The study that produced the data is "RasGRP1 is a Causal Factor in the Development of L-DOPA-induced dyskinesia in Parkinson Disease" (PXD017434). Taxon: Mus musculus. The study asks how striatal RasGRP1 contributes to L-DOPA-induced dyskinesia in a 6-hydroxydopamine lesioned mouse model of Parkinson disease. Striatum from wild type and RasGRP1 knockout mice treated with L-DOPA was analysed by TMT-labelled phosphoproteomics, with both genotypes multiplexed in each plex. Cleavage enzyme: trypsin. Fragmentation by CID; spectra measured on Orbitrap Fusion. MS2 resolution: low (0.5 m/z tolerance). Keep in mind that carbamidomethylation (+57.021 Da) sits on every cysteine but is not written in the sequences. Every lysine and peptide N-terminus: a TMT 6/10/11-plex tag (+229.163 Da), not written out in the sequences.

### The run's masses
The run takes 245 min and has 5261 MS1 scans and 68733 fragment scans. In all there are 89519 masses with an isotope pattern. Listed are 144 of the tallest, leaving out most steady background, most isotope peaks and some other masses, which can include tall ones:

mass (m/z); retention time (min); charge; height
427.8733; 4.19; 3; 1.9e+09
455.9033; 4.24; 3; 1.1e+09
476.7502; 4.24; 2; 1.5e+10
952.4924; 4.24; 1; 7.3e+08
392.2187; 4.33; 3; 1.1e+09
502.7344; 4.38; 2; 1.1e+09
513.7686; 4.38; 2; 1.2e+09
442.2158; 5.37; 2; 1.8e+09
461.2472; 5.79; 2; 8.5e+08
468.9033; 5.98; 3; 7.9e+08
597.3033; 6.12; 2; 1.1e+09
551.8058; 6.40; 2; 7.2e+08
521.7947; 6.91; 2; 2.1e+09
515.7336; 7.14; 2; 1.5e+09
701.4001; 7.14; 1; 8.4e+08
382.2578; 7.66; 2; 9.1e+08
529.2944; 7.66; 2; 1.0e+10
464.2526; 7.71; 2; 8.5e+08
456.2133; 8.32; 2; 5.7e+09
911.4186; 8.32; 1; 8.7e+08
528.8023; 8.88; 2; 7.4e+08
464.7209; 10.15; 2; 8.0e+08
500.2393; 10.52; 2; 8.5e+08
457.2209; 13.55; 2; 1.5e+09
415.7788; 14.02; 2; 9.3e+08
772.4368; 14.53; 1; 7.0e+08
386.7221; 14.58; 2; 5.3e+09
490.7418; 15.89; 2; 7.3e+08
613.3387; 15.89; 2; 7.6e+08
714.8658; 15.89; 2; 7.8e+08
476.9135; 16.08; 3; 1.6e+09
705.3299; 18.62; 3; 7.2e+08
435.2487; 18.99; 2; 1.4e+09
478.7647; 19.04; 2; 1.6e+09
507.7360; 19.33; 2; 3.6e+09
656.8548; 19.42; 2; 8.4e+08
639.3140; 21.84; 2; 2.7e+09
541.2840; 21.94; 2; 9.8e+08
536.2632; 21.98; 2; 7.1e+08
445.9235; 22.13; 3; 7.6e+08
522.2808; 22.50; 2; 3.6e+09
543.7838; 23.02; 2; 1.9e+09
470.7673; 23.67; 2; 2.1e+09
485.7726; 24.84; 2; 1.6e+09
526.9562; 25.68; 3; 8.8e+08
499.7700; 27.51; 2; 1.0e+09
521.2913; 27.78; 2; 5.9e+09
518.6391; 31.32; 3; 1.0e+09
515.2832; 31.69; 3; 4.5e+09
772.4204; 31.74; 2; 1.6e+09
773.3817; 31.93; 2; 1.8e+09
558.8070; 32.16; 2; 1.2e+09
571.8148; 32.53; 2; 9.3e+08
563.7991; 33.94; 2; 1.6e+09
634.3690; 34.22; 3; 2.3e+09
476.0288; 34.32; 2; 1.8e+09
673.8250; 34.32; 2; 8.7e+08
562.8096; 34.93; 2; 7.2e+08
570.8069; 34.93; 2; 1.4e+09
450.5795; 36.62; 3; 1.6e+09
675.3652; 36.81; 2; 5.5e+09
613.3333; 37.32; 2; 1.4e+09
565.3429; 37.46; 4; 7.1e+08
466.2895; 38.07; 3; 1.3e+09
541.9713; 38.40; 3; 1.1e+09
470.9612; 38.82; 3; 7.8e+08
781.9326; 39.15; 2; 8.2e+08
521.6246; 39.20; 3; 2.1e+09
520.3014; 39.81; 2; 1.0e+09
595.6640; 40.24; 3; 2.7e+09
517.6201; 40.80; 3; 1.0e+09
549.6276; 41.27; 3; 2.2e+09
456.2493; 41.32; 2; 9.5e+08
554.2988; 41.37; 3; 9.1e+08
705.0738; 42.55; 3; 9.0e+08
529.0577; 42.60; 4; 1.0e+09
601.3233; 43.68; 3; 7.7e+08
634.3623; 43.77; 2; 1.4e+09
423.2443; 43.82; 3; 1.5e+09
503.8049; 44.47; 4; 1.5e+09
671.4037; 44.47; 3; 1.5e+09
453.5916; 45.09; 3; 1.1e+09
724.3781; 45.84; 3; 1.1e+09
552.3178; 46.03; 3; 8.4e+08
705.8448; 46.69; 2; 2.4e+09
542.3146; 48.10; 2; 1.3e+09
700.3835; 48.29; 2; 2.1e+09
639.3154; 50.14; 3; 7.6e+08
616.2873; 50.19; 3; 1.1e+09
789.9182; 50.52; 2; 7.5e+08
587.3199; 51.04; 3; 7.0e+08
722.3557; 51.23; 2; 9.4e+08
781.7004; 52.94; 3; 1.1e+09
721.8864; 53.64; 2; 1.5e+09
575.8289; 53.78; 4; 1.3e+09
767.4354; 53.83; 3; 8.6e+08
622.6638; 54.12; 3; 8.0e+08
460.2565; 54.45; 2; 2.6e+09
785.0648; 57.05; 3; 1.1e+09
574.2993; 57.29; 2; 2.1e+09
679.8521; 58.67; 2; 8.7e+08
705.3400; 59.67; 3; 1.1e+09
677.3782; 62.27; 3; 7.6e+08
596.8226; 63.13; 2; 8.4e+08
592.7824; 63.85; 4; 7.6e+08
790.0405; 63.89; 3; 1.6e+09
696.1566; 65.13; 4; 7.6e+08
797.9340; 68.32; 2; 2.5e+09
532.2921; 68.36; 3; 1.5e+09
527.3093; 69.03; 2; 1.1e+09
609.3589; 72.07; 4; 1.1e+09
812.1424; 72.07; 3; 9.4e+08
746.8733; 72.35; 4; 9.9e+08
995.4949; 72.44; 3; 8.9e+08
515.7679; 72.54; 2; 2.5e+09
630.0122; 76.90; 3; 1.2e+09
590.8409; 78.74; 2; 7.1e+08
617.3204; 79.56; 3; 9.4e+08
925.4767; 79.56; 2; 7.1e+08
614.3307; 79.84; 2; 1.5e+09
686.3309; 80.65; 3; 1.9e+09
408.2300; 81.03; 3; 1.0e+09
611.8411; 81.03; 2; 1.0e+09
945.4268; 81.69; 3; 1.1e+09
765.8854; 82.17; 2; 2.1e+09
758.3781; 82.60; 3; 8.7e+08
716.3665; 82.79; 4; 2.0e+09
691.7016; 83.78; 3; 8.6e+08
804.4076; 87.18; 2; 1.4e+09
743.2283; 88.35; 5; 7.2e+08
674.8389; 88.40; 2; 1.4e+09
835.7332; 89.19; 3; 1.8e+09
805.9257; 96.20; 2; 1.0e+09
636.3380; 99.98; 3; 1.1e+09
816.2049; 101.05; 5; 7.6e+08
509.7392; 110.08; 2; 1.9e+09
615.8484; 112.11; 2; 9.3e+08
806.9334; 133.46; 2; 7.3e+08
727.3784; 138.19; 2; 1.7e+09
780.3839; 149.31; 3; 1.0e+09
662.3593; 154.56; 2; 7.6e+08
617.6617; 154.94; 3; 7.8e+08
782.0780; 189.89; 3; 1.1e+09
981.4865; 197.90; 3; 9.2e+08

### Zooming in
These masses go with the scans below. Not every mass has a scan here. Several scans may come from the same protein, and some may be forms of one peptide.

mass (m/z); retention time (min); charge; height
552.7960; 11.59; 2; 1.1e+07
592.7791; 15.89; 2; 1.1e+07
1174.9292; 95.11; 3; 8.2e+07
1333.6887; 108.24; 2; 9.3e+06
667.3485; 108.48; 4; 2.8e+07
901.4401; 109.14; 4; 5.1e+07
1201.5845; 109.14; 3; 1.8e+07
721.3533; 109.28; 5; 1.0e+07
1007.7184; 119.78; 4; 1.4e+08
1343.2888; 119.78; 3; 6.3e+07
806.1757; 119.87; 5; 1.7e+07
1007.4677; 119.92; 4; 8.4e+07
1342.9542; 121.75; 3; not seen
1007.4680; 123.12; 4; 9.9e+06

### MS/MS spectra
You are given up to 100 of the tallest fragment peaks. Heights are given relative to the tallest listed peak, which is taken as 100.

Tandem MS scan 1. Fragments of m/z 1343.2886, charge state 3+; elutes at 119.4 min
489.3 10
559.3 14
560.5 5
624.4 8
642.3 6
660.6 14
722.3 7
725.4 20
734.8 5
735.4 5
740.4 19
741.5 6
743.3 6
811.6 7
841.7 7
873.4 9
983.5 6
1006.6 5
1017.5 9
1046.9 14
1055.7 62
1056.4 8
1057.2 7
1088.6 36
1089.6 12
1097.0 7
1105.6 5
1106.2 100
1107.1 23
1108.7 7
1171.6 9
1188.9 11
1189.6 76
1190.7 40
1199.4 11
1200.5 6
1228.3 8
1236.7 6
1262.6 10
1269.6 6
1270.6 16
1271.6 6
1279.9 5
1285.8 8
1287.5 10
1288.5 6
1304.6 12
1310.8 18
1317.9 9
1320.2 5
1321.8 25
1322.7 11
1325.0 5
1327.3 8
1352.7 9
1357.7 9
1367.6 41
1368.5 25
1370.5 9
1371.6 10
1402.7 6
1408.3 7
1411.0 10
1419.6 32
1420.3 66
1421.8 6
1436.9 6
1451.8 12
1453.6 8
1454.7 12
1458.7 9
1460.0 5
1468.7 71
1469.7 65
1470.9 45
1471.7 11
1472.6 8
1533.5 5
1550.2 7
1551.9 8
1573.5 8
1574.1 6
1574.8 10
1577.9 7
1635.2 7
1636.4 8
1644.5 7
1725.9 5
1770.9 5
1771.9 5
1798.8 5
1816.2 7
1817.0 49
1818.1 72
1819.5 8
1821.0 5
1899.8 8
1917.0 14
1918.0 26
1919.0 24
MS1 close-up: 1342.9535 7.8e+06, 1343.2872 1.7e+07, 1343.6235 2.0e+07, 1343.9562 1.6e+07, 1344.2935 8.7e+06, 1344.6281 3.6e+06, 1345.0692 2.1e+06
Peak labels:
y5 559.3
y9 983.5
y11 1199.4
y12 1270.6
y13 1367.6
y14 1468.7
y21++ 1055.7
y22++ 1106.2
y28++ 1371.6
y29++ 1419.6
y33++ 1577.9
b3 489.3
b7 873.4
b9 1017.5
b10 1088.6
b11 1189.6
b13 1357.7
b14 1458.7
b18 1817.0
b19 1918.0
b34++ 1644.5
y6-H3PO4 642.3
y6-H2O 722.3
y13-H3PO4 1269.6
y21-H3PO4++ 1006.6
y22-H2O++ 1097.0
b18-H2O 1798.8
b27-H2O++ 1321.8
y6 or b6-H2O 740.4
b10 13C 1089.6
b11 13C 1190.7
y11 13C 1200.5
y12 13C 1271.6
y13 13C 1368.5
y14 13C 1469.7
b19 13C 1919.0
Potential peptides:
- SATPATDGSATPATDGSVTPATDGSITPATDGSVT[Phospho]PATDR via the M+1 peak	leaning
- SATPATDGSATPATDGSVTPATDGSITPATDGS[Phospho]VTPATDR via the M+1 peak	doubtful

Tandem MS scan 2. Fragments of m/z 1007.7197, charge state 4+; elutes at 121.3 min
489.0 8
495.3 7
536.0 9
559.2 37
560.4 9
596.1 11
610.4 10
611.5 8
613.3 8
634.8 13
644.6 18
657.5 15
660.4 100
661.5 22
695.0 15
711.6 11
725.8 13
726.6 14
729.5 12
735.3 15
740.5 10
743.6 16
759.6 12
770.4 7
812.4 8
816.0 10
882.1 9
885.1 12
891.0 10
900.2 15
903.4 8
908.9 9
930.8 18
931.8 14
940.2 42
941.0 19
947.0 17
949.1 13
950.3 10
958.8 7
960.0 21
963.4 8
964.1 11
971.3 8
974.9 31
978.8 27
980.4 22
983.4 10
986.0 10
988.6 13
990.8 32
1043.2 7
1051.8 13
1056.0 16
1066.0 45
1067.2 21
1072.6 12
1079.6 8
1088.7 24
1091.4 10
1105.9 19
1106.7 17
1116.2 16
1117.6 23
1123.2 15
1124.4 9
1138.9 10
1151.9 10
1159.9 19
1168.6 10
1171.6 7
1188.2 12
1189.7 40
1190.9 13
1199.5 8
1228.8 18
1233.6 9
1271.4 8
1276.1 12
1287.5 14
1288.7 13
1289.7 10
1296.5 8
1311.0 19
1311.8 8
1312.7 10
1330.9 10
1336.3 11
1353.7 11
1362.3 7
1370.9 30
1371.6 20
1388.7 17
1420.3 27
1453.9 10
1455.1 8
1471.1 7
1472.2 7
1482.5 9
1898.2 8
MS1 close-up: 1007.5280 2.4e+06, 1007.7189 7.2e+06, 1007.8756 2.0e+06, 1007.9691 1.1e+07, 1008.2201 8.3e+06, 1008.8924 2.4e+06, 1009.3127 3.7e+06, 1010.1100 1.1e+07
Peak labels:
y5 559.2
y6 660.4
y7 759.6
y9 903.4
y13 1287.5
y14 1388.7
y14++ 695.0
y24++ 1199.5
b5 657.5
b10 1088.7
b11 1189.7
b6-H2O 740.5
b26-H3PO4++ 1271.4
p-H3PO4++++ 983.4
y5 13C 560.4
y6 13C 661.5
y13 13C 1288.7
Potential peptides:
- SATPATDGSATPATDGSVT[Phospho]PATDGSITPATDGSVTPATDR via the M+1 peak	tentative
- SATPATDGSATPATDGSVTPAT[Phospho]DGSITPATDGSVTPATDR via the M+1 peak	doubtful
- SATPATDGSATPATDGS[Phospho]VTPATDGSITPATDGSVTPATDR via the M+1 peak	doubtful
- SATPATDGSATPATDGSVTPATDGS[Phospho]ITPATDGSVTPATDR via the M+1 peak	doubtful

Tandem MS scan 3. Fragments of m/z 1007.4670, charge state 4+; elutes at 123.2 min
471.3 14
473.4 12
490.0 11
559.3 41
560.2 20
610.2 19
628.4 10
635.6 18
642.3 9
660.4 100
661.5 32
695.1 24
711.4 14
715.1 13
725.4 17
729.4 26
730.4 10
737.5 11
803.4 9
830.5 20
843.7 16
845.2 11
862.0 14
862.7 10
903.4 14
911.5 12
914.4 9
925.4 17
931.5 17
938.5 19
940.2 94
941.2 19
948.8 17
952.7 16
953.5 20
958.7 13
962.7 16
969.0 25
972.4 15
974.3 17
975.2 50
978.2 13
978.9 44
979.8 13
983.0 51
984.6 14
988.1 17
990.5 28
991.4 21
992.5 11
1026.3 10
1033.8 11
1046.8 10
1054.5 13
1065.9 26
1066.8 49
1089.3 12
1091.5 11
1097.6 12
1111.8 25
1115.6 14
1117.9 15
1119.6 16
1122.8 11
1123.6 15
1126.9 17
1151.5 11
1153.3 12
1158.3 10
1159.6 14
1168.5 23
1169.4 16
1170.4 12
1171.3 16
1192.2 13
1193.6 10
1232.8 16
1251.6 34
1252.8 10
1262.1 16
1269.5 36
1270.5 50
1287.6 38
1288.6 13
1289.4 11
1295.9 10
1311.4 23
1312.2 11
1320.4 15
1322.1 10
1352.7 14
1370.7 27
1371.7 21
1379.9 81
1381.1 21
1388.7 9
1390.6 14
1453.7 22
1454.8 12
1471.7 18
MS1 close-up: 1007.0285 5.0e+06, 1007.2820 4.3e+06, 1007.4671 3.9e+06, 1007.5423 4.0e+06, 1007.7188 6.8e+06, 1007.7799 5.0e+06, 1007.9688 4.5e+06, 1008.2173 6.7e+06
Peak labels:
y5 559.3
y6 660.4
y9 903.4
y11 1119.6
y13 1287.6
y14 1388.7
y22++ 1065.9
y23++ 1115.6
y29++ 1379.9
b10 1168.5
b11 1269.5
b26++ 1320.4
y6-H2O 642.3
b3-H3PO4 471.3
p-H3PO4++++ 983.0
y5 13C 560.2
y6 13C 661.5
b10 13C 1169.4
y13 13C 1288.6
Potential peptides:
- SAT[Phospho]PATDGSATPATDGSVTPATDGSITPATDGSVTPATDR	leaning
- S[Phospho]ATPATDGSATPATDGSVTPATDGSITPATDGSVTPATDR	doubtful

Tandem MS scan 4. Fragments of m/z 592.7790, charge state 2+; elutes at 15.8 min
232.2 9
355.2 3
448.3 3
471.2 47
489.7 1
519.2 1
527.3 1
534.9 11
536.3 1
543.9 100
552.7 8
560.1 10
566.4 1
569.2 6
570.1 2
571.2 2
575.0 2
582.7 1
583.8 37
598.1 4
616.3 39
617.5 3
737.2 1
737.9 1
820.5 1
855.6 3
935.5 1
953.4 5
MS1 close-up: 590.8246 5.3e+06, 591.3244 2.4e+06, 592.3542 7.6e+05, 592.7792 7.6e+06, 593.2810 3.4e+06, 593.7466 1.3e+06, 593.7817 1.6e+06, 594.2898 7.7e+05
Peak labels:
y2 232.2
y4 448.3
y6 616.3
b3 569.2
b7 953.4
b3-H3PO4 471.2
b7-H3PO4 855.6
b7-H2O 935.5
p-H3PO4++ 543.9
p-H2O++ 583.8
b3 13C 570.1
y6 13C 617.5
Potential peptides:
- SAT[Phospho]PATDGR	fairly confident
- S[Phospho]ATPATDGR	doubtful

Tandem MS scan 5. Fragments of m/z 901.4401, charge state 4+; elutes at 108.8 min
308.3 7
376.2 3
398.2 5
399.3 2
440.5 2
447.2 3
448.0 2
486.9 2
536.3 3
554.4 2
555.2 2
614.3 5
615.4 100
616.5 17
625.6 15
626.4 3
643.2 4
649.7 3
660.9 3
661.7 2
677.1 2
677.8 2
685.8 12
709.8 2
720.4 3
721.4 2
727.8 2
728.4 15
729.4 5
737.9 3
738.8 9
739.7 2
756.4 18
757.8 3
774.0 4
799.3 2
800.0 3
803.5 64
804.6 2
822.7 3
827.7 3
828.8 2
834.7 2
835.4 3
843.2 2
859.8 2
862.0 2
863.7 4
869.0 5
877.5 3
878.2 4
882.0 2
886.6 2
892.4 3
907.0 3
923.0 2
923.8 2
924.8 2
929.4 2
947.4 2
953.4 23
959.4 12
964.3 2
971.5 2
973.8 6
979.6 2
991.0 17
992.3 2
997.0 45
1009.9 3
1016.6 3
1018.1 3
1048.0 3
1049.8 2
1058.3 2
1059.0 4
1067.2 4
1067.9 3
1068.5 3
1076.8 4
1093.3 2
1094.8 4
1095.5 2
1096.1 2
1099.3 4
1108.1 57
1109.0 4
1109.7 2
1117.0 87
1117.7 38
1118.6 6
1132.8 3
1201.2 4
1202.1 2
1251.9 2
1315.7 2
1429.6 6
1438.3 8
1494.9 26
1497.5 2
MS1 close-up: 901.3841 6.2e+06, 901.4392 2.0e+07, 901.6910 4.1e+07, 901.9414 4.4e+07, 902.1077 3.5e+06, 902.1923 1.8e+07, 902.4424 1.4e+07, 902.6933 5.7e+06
Peak labels:
y1 376.2
y2 447.2
y4 615.4
y5 728.4
y7 886.6
y12++ 685.8
b7 953.4
b19++ 1117.0
b21++ 1201.2
b26++ 1438.3
b27++ 1494.9
b11-H3PO4++ 660.9
b19-H2O++ 1108.1
y4 13C 616.5
y5 13C 729.4
Potential peptides:
- SAT[Phospho]PATDGRAT[Phospho]PATEESTVPATQSSALPAAK	tentative
- S[Phospho]ATPATDGRAT[Phospho]PATEESTVPATQSSALPAAK	doubtful
- S[Phospho]AT[Phospho]PATDGRATPATEESTVPATQSSALPAAK	doubtful
- SATPAT[Phospho]DGRAT[Phospho]PATEESTVPATQSSALPAAK	doubtful

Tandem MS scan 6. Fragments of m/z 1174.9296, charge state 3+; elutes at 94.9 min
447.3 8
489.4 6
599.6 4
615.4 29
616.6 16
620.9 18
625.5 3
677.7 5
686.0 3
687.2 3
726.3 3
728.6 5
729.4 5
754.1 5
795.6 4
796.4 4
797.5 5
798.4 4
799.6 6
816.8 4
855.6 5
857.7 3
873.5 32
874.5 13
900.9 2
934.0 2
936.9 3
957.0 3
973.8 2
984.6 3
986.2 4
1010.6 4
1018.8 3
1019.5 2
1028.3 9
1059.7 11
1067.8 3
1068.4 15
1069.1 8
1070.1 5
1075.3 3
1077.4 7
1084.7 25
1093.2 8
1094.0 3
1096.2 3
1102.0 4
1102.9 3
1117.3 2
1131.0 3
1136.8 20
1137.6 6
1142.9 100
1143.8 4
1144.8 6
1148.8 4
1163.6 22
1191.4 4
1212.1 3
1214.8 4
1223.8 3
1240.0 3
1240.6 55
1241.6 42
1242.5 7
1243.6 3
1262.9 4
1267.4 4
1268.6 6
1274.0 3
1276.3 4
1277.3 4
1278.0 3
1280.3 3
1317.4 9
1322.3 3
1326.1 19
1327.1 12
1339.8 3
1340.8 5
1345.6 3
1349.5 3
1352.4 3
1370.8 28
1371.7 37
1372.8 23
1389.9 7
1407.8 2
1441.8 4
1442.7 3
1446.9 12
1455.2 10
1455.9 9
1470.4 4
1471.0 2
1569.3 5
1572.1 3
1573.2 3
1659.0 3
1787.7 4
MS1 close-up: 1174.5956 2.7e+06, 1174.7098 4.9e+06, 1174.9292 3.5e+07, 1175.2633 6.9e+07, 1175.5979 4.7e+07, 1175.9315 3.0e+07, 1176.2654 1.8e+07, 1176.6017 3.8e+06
Peak labels:
y2 447.3
y4 615.4
y5 728.6
y6 799.6
y12 1370.8
y20++ 1093.2
y24++ 1326.1
b3 489.4
b7 873.5
b11-H3PO4 1240.6
b11-H3PO4++ 620.9
b19-H3PO4++ 1028.3
b7 13C 874.5
b11-H3PO4 13C 1241.6
Potential peptides:
- SATPATDGRAT[Phospho]PATEESTVPATQSSALPAAK	leaning
- SATPAT[Phospho]DGRATPATEESTVPATQSSALPAAK	doubtful
- SATPATDGRATPATEEST[Phospho]VPATQSSALPAAK	doubtful

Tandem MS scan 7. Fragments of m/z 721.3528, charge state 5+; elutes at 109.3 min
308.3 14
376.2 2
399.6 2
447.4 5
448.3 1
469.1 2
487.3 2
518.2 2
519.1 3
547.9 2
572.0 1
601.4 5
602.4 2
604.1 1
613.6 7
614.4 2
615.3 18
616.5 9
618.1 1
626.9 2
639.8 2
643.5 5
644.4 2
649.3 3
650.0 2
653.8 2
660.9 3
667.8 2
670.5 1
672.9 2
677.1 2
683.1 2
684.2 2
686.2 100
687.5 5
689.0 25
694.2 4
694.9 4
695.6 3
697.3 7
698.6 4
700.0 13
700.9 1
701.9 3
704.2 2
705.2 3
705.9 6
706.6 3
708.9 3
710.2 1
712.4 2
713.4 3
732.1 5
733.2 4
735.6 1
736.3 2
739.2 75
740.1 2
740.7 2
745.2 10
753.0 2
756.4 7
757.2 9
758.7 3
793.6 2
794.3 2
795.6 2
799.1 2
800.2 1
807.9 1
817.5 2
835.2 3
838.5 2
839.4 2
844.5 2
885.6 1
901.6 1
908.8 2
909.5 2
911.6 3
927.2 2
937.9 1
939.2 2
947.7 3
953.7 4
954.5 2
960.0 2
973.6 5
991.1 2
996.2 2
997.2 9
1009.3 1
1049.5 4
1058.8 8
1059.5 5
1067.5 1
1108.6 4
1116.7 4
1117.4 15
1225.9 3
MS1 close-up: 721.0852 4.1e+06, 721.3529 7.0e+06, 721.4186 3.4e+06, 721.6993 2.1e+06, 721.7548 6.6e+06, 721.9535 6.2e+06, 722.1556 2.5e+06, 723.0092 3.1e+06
Peak labels:
y2 447.4
y4 615.3
y4++ 308.3
y12++ 686.2
b6 838.5
b19++ 1117.4
b11-H3PO4++ 660.9
b13-H3PO4++ 745.2
b14-H3PO4++ 795.6
b20-H3PO4++ 1116.7
y2 13C 448.3
Potential peptides:
- SAT[Phospho]PATDGRAT[Phospho]PATEESTVPATQSSALPAAK	tentative
- S[Phospho]ATPATDGRAT[Phospho]PATEESTVPATQSSALPAAK	doubtful
- S[Phospho]AT[Phospho]PATDGRATPATEESTVPATQSSALPAAK	doubtful
- SATPAT[Phospho]DGRAT[Phospho]PATEESTVPATQSSALPAAK	doubtful

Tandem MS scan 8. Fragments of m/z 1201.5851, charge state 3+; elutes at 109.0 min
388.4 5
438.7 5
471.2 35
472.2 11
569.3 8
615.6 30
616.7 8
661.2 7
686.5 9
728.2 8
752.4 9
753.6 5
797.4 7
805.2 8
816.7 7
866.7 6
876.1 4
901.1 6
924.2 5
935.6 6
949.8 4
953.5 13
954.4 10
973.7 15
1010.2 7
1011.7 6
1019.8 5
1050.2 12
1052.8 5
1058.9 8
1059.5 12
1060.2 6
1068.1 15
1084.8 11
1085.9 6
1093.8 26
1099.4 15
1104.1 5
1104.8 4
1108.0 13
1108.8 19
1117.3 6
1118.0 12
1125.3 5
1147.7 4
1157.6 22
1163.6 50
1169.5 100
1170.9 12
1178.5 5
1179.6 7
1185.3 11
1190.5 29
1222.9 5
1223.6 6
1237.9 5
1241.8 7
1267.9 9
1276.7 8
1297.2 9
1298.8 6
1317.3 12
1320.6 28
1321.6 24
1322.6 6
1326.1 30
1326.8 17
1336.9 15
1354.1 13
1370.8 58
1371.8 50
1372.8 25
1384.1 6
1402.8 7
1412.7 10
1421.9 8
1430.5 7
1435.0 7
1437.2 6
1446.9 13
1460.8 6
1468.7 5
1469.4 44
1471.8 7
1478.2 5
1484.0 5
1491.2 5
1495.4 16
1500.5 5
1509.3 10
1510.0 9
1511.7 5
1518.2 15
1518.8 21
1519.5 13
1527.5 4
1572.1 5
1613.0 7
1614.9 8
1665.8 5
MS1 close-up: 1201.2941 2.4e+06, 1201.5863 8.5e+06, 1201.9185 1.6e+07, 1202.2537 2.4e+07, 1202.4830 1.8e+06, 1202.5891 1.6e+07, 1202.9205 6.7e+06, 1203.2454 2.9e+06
Peak labels:
y4 615.6
y12 1370.8
y23++ 1297.2
y24++ 1326.1
y27++ 1469.4
y28++ 1518.2
b2 388.4
b3 569.3
b7 953.5
b25++ 1402.8
y24-H3PO4++ 1276.7
b3-H3PO4 471.2
b7-H2O 935.6
b11-H3PO4++ 661.2
y8 or b16++ 973.7
b25-H3PO4++ or y12-NH3 1354.1
b3-H3PO4 13C 472.2
y4 13C 616.7
y12 13C 1371.8
Potential peptides:
- SAT[Phospho]PATDGRAT[Phospho]PATEESTVPATQSSALPAAK	tentative
- SAT[Phospho]PATDGRATPATEES[Phospho]TVPATQSSALPAAK	doubtful
- SAT[Phospho]PAT[Phospho]DGRATPATEESTVPATQSSALPAAK	doubtful
- S[Phospho]ATPATDGRAT[Phospho]PATEESTVPATQSSALPAAK	doubtful

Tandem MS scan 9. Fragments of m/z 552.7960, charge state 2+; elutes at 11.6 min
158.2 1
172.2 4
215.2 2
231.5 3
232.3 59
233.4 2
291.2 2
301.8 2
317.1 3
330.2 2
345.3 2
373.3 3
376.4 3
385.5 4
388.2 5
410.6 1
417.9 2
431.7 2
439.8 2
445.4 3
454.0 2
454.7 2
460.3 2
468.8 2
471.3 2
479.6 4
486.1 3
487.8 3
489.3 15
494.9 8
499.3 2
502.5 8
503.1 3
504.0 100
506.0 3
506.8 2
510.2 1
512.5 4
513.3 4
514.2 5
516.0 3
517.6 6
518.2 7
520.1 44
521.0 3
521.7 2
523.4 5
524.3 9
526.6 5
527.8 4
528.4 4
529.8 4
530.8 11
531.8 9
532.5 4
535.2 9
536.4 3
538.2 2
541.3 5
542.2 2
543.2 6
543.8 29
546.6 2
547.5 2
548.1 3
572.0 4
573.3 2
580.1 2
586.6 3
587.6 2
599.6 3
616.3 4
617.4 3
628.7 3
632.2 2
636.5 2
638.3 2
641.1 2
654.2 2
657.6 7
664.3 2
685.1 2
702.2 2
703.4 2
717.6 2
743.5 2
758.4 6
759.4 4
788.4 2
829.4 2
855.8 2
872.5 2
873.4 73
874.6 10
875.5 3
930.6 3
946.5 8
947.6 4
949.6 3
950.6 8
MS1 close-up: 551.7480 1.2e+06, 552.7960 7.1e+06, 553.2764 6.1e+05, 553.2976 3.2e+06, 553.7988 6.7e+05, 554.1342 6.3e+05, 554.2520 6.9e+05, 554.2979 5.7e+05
Relative to scan 4, this peptide measures about 79.97 Da lighter. The peaks in common include scan 4's y2 and y6. Shifted by that mass: scan 4's b3 to 489.3, b7 to 873.4.
Peak labels:
y2 232.3
y6 616.3
y8 788.4
b2 388.2
b3 489.3
b6 758.4
b7 873.4
b3-H2O 471.3
p-H2O++ 543.8
b6 13C 759.4
Potential peptides:
- SATPATDGR	confident

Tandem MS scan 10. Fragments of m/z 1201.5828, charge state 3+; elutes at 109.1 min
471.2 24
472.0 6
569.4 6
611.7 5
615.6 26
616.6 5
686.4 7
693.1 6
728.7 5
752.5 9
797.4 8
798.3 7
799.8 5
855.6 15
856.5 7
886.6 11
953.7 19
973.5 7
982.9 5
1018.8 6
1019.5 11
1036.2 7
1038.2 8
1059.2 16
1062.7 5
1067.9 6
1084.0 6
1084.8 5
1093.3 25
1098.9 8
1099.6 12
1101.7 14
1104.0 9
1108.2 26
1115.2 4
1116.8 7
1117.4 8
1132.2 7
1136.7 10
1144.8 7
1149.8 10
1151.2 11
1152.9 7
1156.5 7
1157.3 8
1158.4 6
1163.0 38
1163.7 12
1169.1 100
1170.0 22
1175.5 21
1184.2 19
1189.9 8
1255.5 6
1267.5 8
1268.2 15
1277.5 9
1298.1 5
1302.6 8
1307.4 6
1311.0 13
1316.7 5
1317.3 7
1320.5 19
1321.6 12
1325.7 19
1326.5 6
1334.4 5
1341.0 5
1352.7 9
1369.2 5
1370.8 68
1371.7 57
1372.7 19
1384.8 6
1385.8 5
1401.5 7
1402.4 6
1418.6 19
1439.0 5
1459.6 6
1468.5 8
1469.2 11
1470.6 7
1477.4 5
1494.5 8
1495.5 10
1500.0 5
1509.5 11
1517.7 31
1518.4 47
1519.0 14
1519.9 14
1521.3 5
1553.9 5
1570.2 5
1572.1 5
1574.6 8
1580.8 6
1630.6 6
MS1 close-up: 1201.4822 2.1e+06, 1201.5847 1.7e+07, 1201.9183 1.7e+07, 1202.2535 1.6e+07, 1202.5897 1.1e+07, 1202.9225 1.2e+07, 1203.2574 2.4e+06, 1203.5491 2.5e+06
Peak labels:
y4 615.6
y5 728.7
y7 886.6
y9 1101.7
y12 1370.8
y20++ 1093.3
y24++ 1325.7
y28++ 1517.7
b3 569.4
b11 1418.6
y14-NH3 1553.9
y25-H3PO4++ 1334.4
y26-H3PO4++ 1384.8
b3-H3PO4 471.2
b7-H3PO4 855.6
b11-H3PO4 1320.5
b18-H3PO4++ 1018.8
b19-H2O++ 1108.2
b20-H3PO4++ 1116.8
y27++ or y28-H3PO4++ 1469.2
b28-H3PO4++ or b27++ 1494.5
p-H3PO4+++ 1169.1
y4 13C 616.6
b7-H3PO4 13C 856.5
b11-H3PO4 13C 1321.6
y12 13C 1371.7
Potential peptides:
- SAT[Phospho]PATDGRAT[Phospho]PATEESTVPATQSSALPAAK	tentative
- S[Phospho]ATPATDGRAT[Phospho]PATEESTVPATQSSALPAAK	doubtful
- SAT[Phospho]PATDGRATPATEES[Phospho]TVPATQSSALPAAK	doubtful

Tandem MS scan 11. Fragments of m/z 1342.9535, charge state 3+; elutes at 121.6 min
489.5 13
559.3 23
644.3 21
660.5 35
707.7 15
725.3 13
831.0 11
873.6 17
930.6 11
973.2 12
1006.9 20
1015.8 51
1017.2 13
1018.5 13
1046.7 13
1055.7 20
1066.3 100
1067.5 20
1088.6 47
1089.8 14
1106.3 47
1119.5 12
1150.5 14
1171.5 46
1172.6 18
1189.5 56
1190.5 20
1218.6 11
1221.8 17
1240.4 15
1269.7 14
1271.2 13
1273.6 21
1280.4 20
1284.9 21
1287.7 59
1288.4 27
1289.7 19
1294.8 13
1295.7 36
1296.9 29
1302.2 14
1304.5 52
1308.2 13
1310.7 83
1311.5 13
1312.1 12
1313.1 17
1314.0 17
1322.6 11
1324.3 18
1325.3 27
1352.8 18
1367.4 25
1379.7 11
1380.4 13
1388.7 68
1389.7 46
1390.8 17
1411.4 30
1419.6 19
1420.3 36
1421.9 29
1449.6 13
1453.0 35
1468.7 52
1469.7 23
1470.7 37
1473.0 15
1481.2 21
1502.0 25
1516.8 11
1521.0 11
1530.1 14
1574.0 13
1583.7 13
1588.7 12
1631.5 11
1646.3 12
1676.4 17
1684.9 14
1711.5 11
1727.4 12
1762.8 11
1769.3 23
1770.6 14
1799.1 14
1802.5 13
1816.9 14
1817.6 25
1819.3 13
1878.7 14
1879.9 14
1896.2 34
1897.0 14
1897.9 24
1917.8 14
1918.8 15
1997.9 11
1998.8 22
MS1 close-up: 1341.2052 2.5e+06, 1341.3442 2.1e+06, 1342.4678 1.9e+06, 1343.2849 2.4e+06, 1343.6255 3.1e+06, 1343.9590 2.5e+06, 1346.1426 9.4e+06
Peak labels:
y5 559.3
y6 660.5
y10 1018.5
y11 1119.5
y13 1287.7
y14 1388.7
y16 1588.7
y21++ 1015.8
y22++ 1106.3
b3 489.5
b7 873.6
b8 930.6
b10 1088.6
b11 1189.5
b15 1574.0
b18 1816.9
b19 1997.9
b37++ 1819.3
b26-H3PO4++ 1271.2
b24-H3PO4++ or b11-H2O 1171.5
y29++ or b28++ 1419.6
p-H3PO4+++ 1310.7
b10 13C 1089.8
y14 13C 1389.7
Potential peptides:
- SATPATDGSATPATDGSVT[Phospho]PATDGSITPATDGSVTPATDR	doubtful
- SATPATDGSATPATDGSVTPATDGS[Phospho]ITPATDGSVTPATDR	doubtful
- SATPATDGSATPATDGS[Phospho]VTPATDGSITPATDGSVTPATDR	doubtful
- SATPATDGSATPATDGSVTPAT[Phospho]DGSITPATDGSVTPATDR	doubtful

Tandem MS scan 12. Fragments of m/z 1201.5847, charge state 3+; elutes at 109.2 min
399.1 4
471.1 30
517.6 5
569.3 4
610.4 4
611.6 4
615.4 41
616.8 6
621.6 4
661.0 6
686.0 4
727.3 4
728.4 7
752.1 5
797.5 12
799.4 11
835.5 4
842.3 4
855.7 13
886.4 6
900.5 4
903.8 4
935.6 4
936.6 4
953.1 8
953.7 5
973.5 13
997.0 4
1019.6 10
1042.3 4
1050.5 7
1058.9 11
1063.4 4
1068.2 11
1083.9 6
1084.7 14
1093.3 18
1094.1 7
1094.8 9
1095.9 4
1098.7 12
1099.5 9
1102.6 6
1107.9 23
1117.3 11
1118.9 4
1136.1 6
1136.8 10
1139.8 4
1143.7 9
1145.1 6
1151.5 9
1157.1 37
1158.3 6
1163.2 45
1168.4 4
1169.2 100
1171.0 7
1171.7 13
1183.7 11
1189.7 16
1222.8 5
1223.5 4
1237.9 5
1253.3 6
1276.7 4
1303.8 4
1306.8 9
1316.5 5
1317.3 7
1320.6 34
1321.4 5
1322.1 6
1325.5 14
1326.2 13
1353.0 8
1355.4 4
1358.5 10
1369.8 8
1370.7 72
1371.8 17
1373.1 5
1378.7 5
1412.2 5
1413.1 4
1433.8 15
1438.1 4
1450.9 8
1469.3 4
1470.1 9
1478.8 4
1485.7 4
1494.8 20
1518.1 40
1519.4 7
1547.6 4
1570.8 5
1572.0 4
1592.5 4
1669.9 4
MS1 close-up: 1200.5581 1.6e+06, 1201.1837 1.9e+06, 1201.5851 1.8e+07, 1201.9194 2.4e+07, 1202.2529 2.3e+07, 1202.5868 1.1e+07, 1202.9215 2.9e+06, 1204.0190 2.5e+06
Peak labels:
y4 615.4
y5 728.4
y6 799.4
y7 886.4
y12 1370.7
y13 1470.1
y14 1570.8
y20++ 1093.3
y21++ 1183.7
y24++ 1325.5
y26++ 1433.8
y28++ 1518.1
b3 569.3
b19++ 1117.3
b26++ 1438.1
b27++ 1494.8
y24-H3PO4++ 1276.7
b3-H3PO4 471.1
b11-H3PO4 1320.6
b11-H3PO4++ 661.0
b19-H2O++ 1107.9
b23-H2O++ 1306.8
y8 or b16++ 973.5
b18-NH3++ or b18-H2O++ 1058.9
p-H3PO4+++ 1169.2
b11-H3PO4 13C 1321.4
y12 13C 1371.8
y14 13C 1572.0
Potential peptides:
- SAT[Phospho]PATDGRAT[Phospho]PATEESTVPATQSSALPAAK	leaning
- S[Phospho]ATPATDGRAT[Phospho]PATEESTVPATQSSALPAAK	doubtful
- SAT[Phospho]PAT[Phospho]DGRATPATEESTVPATQSSALPAAK	doubtful

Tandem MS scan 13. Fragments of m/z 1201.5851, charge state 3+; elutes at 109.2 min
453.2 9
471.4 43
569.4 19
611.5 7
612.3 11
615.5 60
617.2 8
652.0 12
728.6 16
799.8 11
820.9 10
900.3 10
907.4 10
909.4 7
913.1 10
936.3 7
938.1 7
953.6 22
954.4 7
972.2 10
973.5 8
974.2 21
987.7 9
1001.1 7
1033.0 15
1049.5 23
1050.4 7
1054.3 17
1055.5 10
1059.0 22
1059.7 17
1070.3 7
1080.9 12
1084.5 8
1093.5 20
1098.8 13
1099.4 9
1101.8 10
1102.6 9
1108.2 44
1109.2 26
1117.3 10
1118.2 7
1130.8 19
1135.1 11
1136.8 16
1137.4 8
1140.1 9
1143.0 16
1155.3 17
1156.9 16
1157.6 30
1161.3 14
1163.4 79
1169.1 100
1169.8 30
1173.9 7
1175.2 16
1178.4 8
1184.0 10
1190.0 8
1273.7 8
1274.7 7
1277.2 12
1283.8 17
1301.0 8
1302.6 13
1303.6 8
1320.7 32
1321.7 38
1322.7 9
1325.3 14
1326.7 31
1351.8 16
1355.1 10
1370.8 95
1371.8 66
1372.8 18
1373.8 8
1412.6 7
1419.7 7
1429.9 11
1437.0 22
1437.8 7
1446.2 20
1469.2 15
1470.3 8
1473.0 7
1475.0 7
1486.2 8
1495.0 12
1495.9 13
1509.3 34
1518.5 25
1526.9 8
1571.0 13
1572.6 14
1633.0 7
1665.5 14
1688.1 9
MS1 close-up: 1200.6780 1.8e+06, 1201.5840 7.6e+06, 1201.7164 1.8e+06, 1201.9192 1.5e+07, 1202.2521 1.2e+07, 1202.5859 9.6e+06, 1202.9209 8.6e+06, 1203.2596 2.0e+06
Peak labels:
y4 615.5
y5 728.6
y6 799.8
y9 1101.8
y11 1273.7
y12 1370.8
y14 1571.0
y20++ 1093.5
y21++ 1184.0
b3 569.4
b7 953.6
b19++ 1117.3
b27++ 1495.0
b3-H3PO4 471.4
b11-H3PO4 1320.7
b19-H2O++ 1108.2
y27++ or y28-H3PO4++ 1469.2
p-H3PO4+++ 1169.1
y11 13C 1274.7
y12 13C 1371.8
Potential peptides:
- SAT[Phospho]PATDGRAT[Phospho]PATEESTVPATQSSALPAAK	tentative
- S[Phospho]ATPATDGRAT[Phospho]PATEESTVPATQSSALPAAK	doubtful
- SAT[Phospho]PATDGRATPATEES[Phospho]TVPATQSSALPAAK	doubtful
- SAT[Phospho]PATDGRATPATEEST[Phospho]VPATQSSALPAAK	doubtful

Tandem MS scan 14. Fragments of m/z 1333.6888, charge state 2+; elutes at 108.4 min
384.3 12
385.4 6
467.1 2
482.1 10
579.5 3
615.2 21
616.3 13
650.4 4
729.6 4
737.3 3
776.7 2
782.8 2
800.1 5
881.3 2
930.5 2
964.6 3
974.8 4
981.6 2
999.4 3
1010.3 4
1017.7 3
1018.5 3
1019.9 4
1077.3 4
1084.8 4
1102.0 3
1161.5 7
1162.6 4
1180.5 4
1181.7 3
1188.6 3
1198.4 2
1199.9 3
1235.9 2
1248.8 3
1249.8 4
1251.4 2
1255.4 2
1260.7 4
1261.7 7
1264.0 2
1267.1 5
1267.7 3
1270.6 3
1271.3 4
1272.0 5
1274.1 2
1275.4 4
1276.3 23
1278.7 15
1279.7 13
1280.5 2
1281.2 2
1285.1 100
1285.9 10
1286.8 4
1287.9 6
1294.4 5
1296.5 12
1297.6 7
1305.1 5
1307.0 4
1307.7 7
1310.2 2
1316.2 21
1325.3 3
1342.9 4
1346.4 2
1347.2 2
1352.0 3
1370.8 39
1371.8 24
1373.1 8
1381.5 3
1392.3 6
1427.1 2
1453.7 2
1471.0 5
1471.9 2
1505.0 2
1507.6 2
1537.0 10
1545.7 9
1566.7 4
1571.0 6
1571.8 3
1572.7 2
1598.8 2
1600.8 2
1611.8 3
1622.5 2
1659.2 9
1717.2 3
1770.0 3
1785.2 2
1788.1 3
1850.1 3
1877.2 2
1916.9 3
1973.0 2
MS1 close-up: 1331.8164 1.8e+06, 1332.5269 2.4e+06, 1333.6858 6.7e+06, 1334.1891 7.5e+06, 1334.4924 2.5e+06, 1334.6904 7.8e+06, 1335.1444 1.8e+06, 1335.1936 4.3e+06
Peak labels:
y4 615.2
y12 1370.8
y14 1571.0
b2 482.1
b4 650.4
b10 1296.5
b2-H3PO4 384.3
b10-H3PO4 1198.4
b10-H2O 1278.7
p-H3PO4++ 1285.1
b10-H2O 13C 1279.7
b10 13C 1297.6
y12 13C 1371.8
y14 13C 1571.8
Potential peptides:
- AT[Phospho]PATEESTVPATQSSALPAAK	fairly confident

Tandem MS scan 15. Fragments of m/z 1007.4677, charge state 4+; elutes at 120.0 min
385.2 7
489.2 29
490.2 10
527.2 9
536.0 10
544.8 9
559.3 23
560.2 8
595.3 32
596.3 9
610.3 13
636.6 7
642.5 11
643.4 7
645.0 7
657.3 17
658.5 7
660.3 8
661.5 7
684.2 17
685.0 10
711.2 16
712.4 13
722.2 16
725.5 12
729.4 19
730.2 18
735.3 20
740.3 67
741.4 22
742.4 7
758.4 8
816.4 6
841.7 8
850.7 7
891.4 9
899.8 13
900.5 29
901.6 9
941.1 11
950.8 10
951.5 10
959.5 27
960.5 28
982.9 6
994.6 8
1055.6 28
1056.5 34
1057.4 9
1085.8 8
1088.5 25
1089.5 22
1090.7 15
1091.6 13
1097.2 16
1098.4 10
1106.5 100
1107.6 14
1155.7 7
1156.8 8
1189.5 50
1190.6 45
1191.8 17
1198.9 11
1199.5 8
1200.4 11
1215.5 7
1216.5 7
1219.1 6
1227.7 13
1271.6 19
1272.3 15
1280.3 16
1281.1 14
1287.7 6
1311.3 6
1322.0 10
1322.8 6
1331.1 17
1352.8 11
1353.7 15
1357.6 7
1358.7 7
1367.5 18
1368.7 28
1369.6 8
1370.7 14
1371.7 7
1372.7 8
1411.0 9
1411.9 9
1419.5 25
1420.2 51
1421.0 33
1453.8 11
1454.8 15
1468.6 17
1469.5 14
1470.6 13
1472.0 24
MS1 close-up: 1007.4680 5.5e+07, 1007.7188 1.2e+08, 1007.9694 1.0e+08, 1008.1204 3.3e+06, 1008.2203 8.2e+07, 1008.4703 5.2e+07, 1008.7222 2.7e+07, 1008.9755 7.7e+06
Peak labels:
y5 559.3
y6 740.3
y11 1199.5
y13 1367.5
y14 1468.6
y21++ 1055.6
y23++ 1155.7
y25++ 1227.7
y29++ 1419.5
b3 489.2
b5 657.3
b6 758.4
b10 1088.5
b11 1189.5
b11++ 595.3
b13 1357.6
b26++ 1280.3
b27++ 1331.1
y6-H2O 722.2
y22++ or y23-H3PO4++ 1106.5
b3 13C 490.2
y5 13C 560.2
b5 13C 658.5
b11 13C 1190.6
y14 13C 1469.5
Potential peptides:
- SATPATDGSATPATDGSVTPATDGSITPATDGSVT[Phospho]PATDR	fairly confident

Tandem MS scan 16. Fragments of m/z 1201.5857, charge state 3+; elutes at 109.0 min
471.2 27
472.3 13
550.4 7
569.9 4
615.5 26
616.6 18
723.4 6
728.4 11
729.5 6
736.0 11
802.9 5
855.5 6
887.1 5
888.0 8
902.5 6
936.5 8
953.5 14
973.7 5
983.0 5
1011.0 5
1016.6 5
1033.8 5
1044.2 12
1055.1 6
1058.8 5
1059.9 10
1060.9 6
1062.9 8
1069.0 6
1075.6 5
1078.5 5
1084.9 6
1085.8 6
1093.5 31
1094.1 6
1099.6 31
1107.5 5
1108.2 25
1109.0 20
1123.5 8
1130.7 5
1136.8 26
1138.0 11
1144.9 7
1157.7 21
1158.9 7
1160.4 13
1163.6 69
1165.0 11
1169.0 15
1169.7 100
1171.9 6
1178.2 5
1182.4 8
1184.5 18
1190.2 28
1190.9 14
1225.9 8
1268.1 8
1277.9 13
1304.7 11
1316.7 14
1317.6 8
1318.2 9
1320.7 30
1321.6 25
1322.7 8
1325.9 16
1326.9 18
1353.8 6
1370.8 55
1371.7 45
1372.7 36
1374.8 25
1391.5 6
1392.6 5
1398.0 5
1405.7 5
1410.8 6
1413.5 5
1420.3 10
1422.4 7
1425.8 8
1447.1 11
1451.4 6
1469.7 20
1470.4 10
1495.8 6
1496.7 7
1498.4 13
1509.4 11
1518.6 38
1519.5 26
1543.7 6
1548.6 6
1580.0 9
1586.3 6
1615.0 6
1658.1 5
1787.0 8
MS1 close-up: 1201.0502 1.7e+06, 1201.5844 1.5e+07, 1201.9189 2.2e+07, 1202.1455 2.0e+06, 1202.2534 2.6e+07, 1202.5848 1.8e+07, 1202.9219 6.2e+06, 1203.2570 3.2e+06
Peak labels:
y4 615.5
y5 728.4
y12 1370.8
y16 1787.0
y20++ 1093.5
y24++ 1325.9
b7 953.5
y24-H2O++ 1316.7
y27-H3PO4++ 1420.3
b3-H3PO4 471.2
b7-H3PO4 855.5
b11-H3PO4 1320.7
b19-H2O++ 1108.2
y13 or y27++ 1469.7
p-H3PO4+++ 1169.0
y5 13C 729.5
b11-H3PO4 13C 1321.6
y12 13C 1371.7
Potential peptides:
- SAT[Phospho]PATDGRAT[Phospho]PATEESTVPATQSSALPAAK	tentative
- S[Phospho]ATPATDGRAT[Phospho]PATEESTVPATQSSALPAAK	doubtful
- SAT[Phospho]PATDGRATPATEES[Phospho]TVPATQSSALPAAK	doubtful

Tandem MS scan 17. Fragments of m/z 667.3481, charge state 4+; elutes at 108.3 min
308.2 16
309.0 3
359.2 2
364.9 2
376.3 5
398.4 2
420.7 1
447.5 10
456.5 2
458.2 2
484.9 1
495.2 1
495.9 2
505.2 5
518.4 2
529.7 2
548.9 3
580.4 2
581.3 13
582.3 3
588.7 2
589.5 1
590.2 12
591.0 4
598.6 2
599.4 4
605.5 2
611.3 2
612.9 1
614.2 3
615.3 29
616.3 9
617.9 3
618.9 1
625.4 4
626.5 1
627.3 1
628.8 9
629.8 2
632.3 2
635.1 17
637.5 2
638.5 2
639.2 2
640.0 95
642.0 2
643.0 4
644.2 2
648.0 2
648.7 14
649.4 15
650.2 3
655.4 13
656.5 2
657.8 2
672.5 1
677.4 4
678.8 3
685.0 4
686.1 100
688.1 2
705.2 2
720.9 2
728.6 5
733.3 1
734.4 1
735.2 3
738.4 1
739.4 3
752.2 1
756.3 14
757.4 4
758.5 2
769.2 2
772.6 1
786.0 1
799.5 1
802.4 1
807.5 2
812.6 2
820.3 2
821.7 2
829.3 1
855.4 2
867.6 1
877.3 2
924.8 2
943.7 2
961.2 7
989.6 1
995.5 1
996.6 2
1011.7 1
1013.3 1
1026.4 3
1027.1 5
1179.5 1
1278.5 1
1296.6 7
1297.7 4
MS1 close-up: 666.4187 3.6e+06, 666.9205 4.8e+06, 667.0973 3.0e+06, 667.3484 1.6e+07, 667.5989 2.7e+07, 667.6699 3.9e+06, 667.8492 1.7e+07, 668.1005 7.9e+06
Peak labels:
y1 376.3
y2 447.5
y3 518.4
y4 615.3
y4++ 308.2
y5 728.6
y12++ 686.1
b10 1296.6
b10-H2O++ 640.0
b11-H3PO4++ 648.7
y11-H2O++ or y11-NH3++ 628.8
y4 13C 616.3
b10 13C 1297.7
Potential peptides:
- AT[Phospho]PATEESTVPATQSSALPAAK	leaning
- ATPAT[Phospho]EESTVPATQSSALPAAK	doubtful

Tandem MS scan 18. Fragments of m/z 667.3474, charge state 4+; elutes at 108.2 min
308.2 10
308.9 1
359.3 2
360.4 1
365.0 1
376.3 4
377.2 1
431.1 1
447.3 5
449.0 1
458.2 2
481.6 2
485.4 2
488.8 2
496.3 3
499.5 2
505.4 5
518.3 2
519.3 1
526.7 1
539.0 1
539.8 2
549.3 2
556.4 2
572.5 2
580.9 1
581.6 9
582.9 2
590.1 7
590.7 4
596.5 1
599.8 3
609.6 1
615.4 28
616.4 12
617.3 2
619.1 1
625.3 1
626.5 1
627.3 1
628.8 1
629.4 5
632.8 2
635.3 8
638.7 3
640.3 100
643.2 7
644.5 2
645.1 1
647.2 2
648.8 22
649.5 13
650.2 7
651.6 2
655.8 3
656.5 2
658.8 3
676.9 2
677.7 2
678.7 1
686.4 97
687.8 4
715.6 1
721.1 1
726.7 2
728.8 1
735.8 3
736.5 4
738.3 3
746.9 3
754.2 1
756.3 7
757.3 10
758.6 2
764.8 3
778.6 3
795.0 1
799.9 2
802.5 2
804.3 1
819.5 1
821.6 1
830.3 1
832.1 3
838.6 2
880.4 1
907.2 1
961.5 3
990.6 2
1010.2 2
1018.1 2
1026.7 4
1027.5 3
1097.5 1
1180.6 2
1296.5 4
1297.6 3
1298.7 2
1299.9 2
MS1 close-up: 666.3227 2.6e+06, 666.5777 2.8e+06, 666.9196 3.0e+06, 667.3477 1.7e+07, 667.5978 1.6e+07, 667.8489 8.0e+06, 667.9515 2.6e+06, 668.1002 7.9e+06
Same neutral mass as scan 14, in a different charge state and at about the same time. The peaks in common include that scan's b4, b10 and y4.
Peak labels:
y1 376.3
y2 447.3
y4 615.4
y4++ 308.2
b4 650.2
b10 1296.5
b11-H3PO4++ or b10++ 648.8
y1 13C 377.2
y4 13C 616.4
b10 13C 1297.6
Potential peptides:
- AT[Phospho]PATEESTVPATQSSALPAAK	leaning
- ATPAT[Phospho]EESTVPATQSSALPAAK	doubtful

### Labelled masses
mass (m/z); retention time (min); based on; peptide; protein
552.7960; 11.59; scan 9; SATPATDGR; Camkv
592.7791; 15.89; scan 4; SAT[Phospho]PATDGR (site uncertain); Camkv
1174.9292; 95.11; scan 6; SATPATDGRAT[Phospho]PATEESTVPATQSSALPAAK (uncertain); Camkv, if the peptide is right
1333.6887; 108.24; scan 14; AT[Phospho]PATEESTVPATQSSALPAAK; Camkv
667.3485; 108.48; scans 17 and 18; AT[Phospho]PATEESTVPATQSSALPAAK (site uncertain); Camkv
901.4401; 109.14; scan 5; SAT[Phospho]PATDGRAT[Phospho]PATEESTVPATQSSALPAAK (site uncertain); Camkv
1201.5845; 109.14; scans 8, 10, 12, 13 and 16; SAT[Phospho]PATDGRAT[Phospho]PATEESTVPATQSSALPAAK (site uncertain); Camkv
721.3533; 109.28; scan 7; SAT[Phospho]PATDGRAT[Phospho]PATEESTVPATQSSALPAAK (site uncertain); Camkv
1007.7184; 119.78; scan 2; SATPATDGSATPATDGSVT[Phospho]PATDGSITPATDGSVTPATDR via the M+1 peak (only a guess); Camkv, if the peptide is right
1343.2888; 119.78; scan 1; SATPATDGSATPATDGSVTPATDGSITPATDGSVT[Phospho]PATDR via the M+1 peak (site uncertain); Camkv
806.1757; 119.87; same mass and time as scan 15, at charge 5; SATPATDGSATPATDGSVTPATDGSITPATDGSVT[Phospho]PATDR; Camkv
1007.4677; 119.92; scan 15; SATPATDGSATPATDGSVTPATDGSITPATDGSVT[Phospho]PATDR; Camkv
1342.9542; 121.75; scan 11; SATPATDGSATPATDGSVT[Phospho]PATDGSITPATDGSVTPATDR (only a guess); Camkv, if the peptide is right
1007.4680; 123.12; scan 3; SAT[Phospho]PATDGSATPATDGSVTPATDGSITPATDGSVTPATDR (site uncertain); Camkv

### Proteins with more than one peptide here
- Scans 1, 3, 4, 5, 7, 9, 10, 12, 14, 15, 17 and 18: 4 peptides of CaM kinase-like vesicle-associated protein (Camkv, Q3UHL1). These scans cover residues 396-466 of its 512 residues. Scans 2, 6, 8, 11, 13 and 16 may belong here too.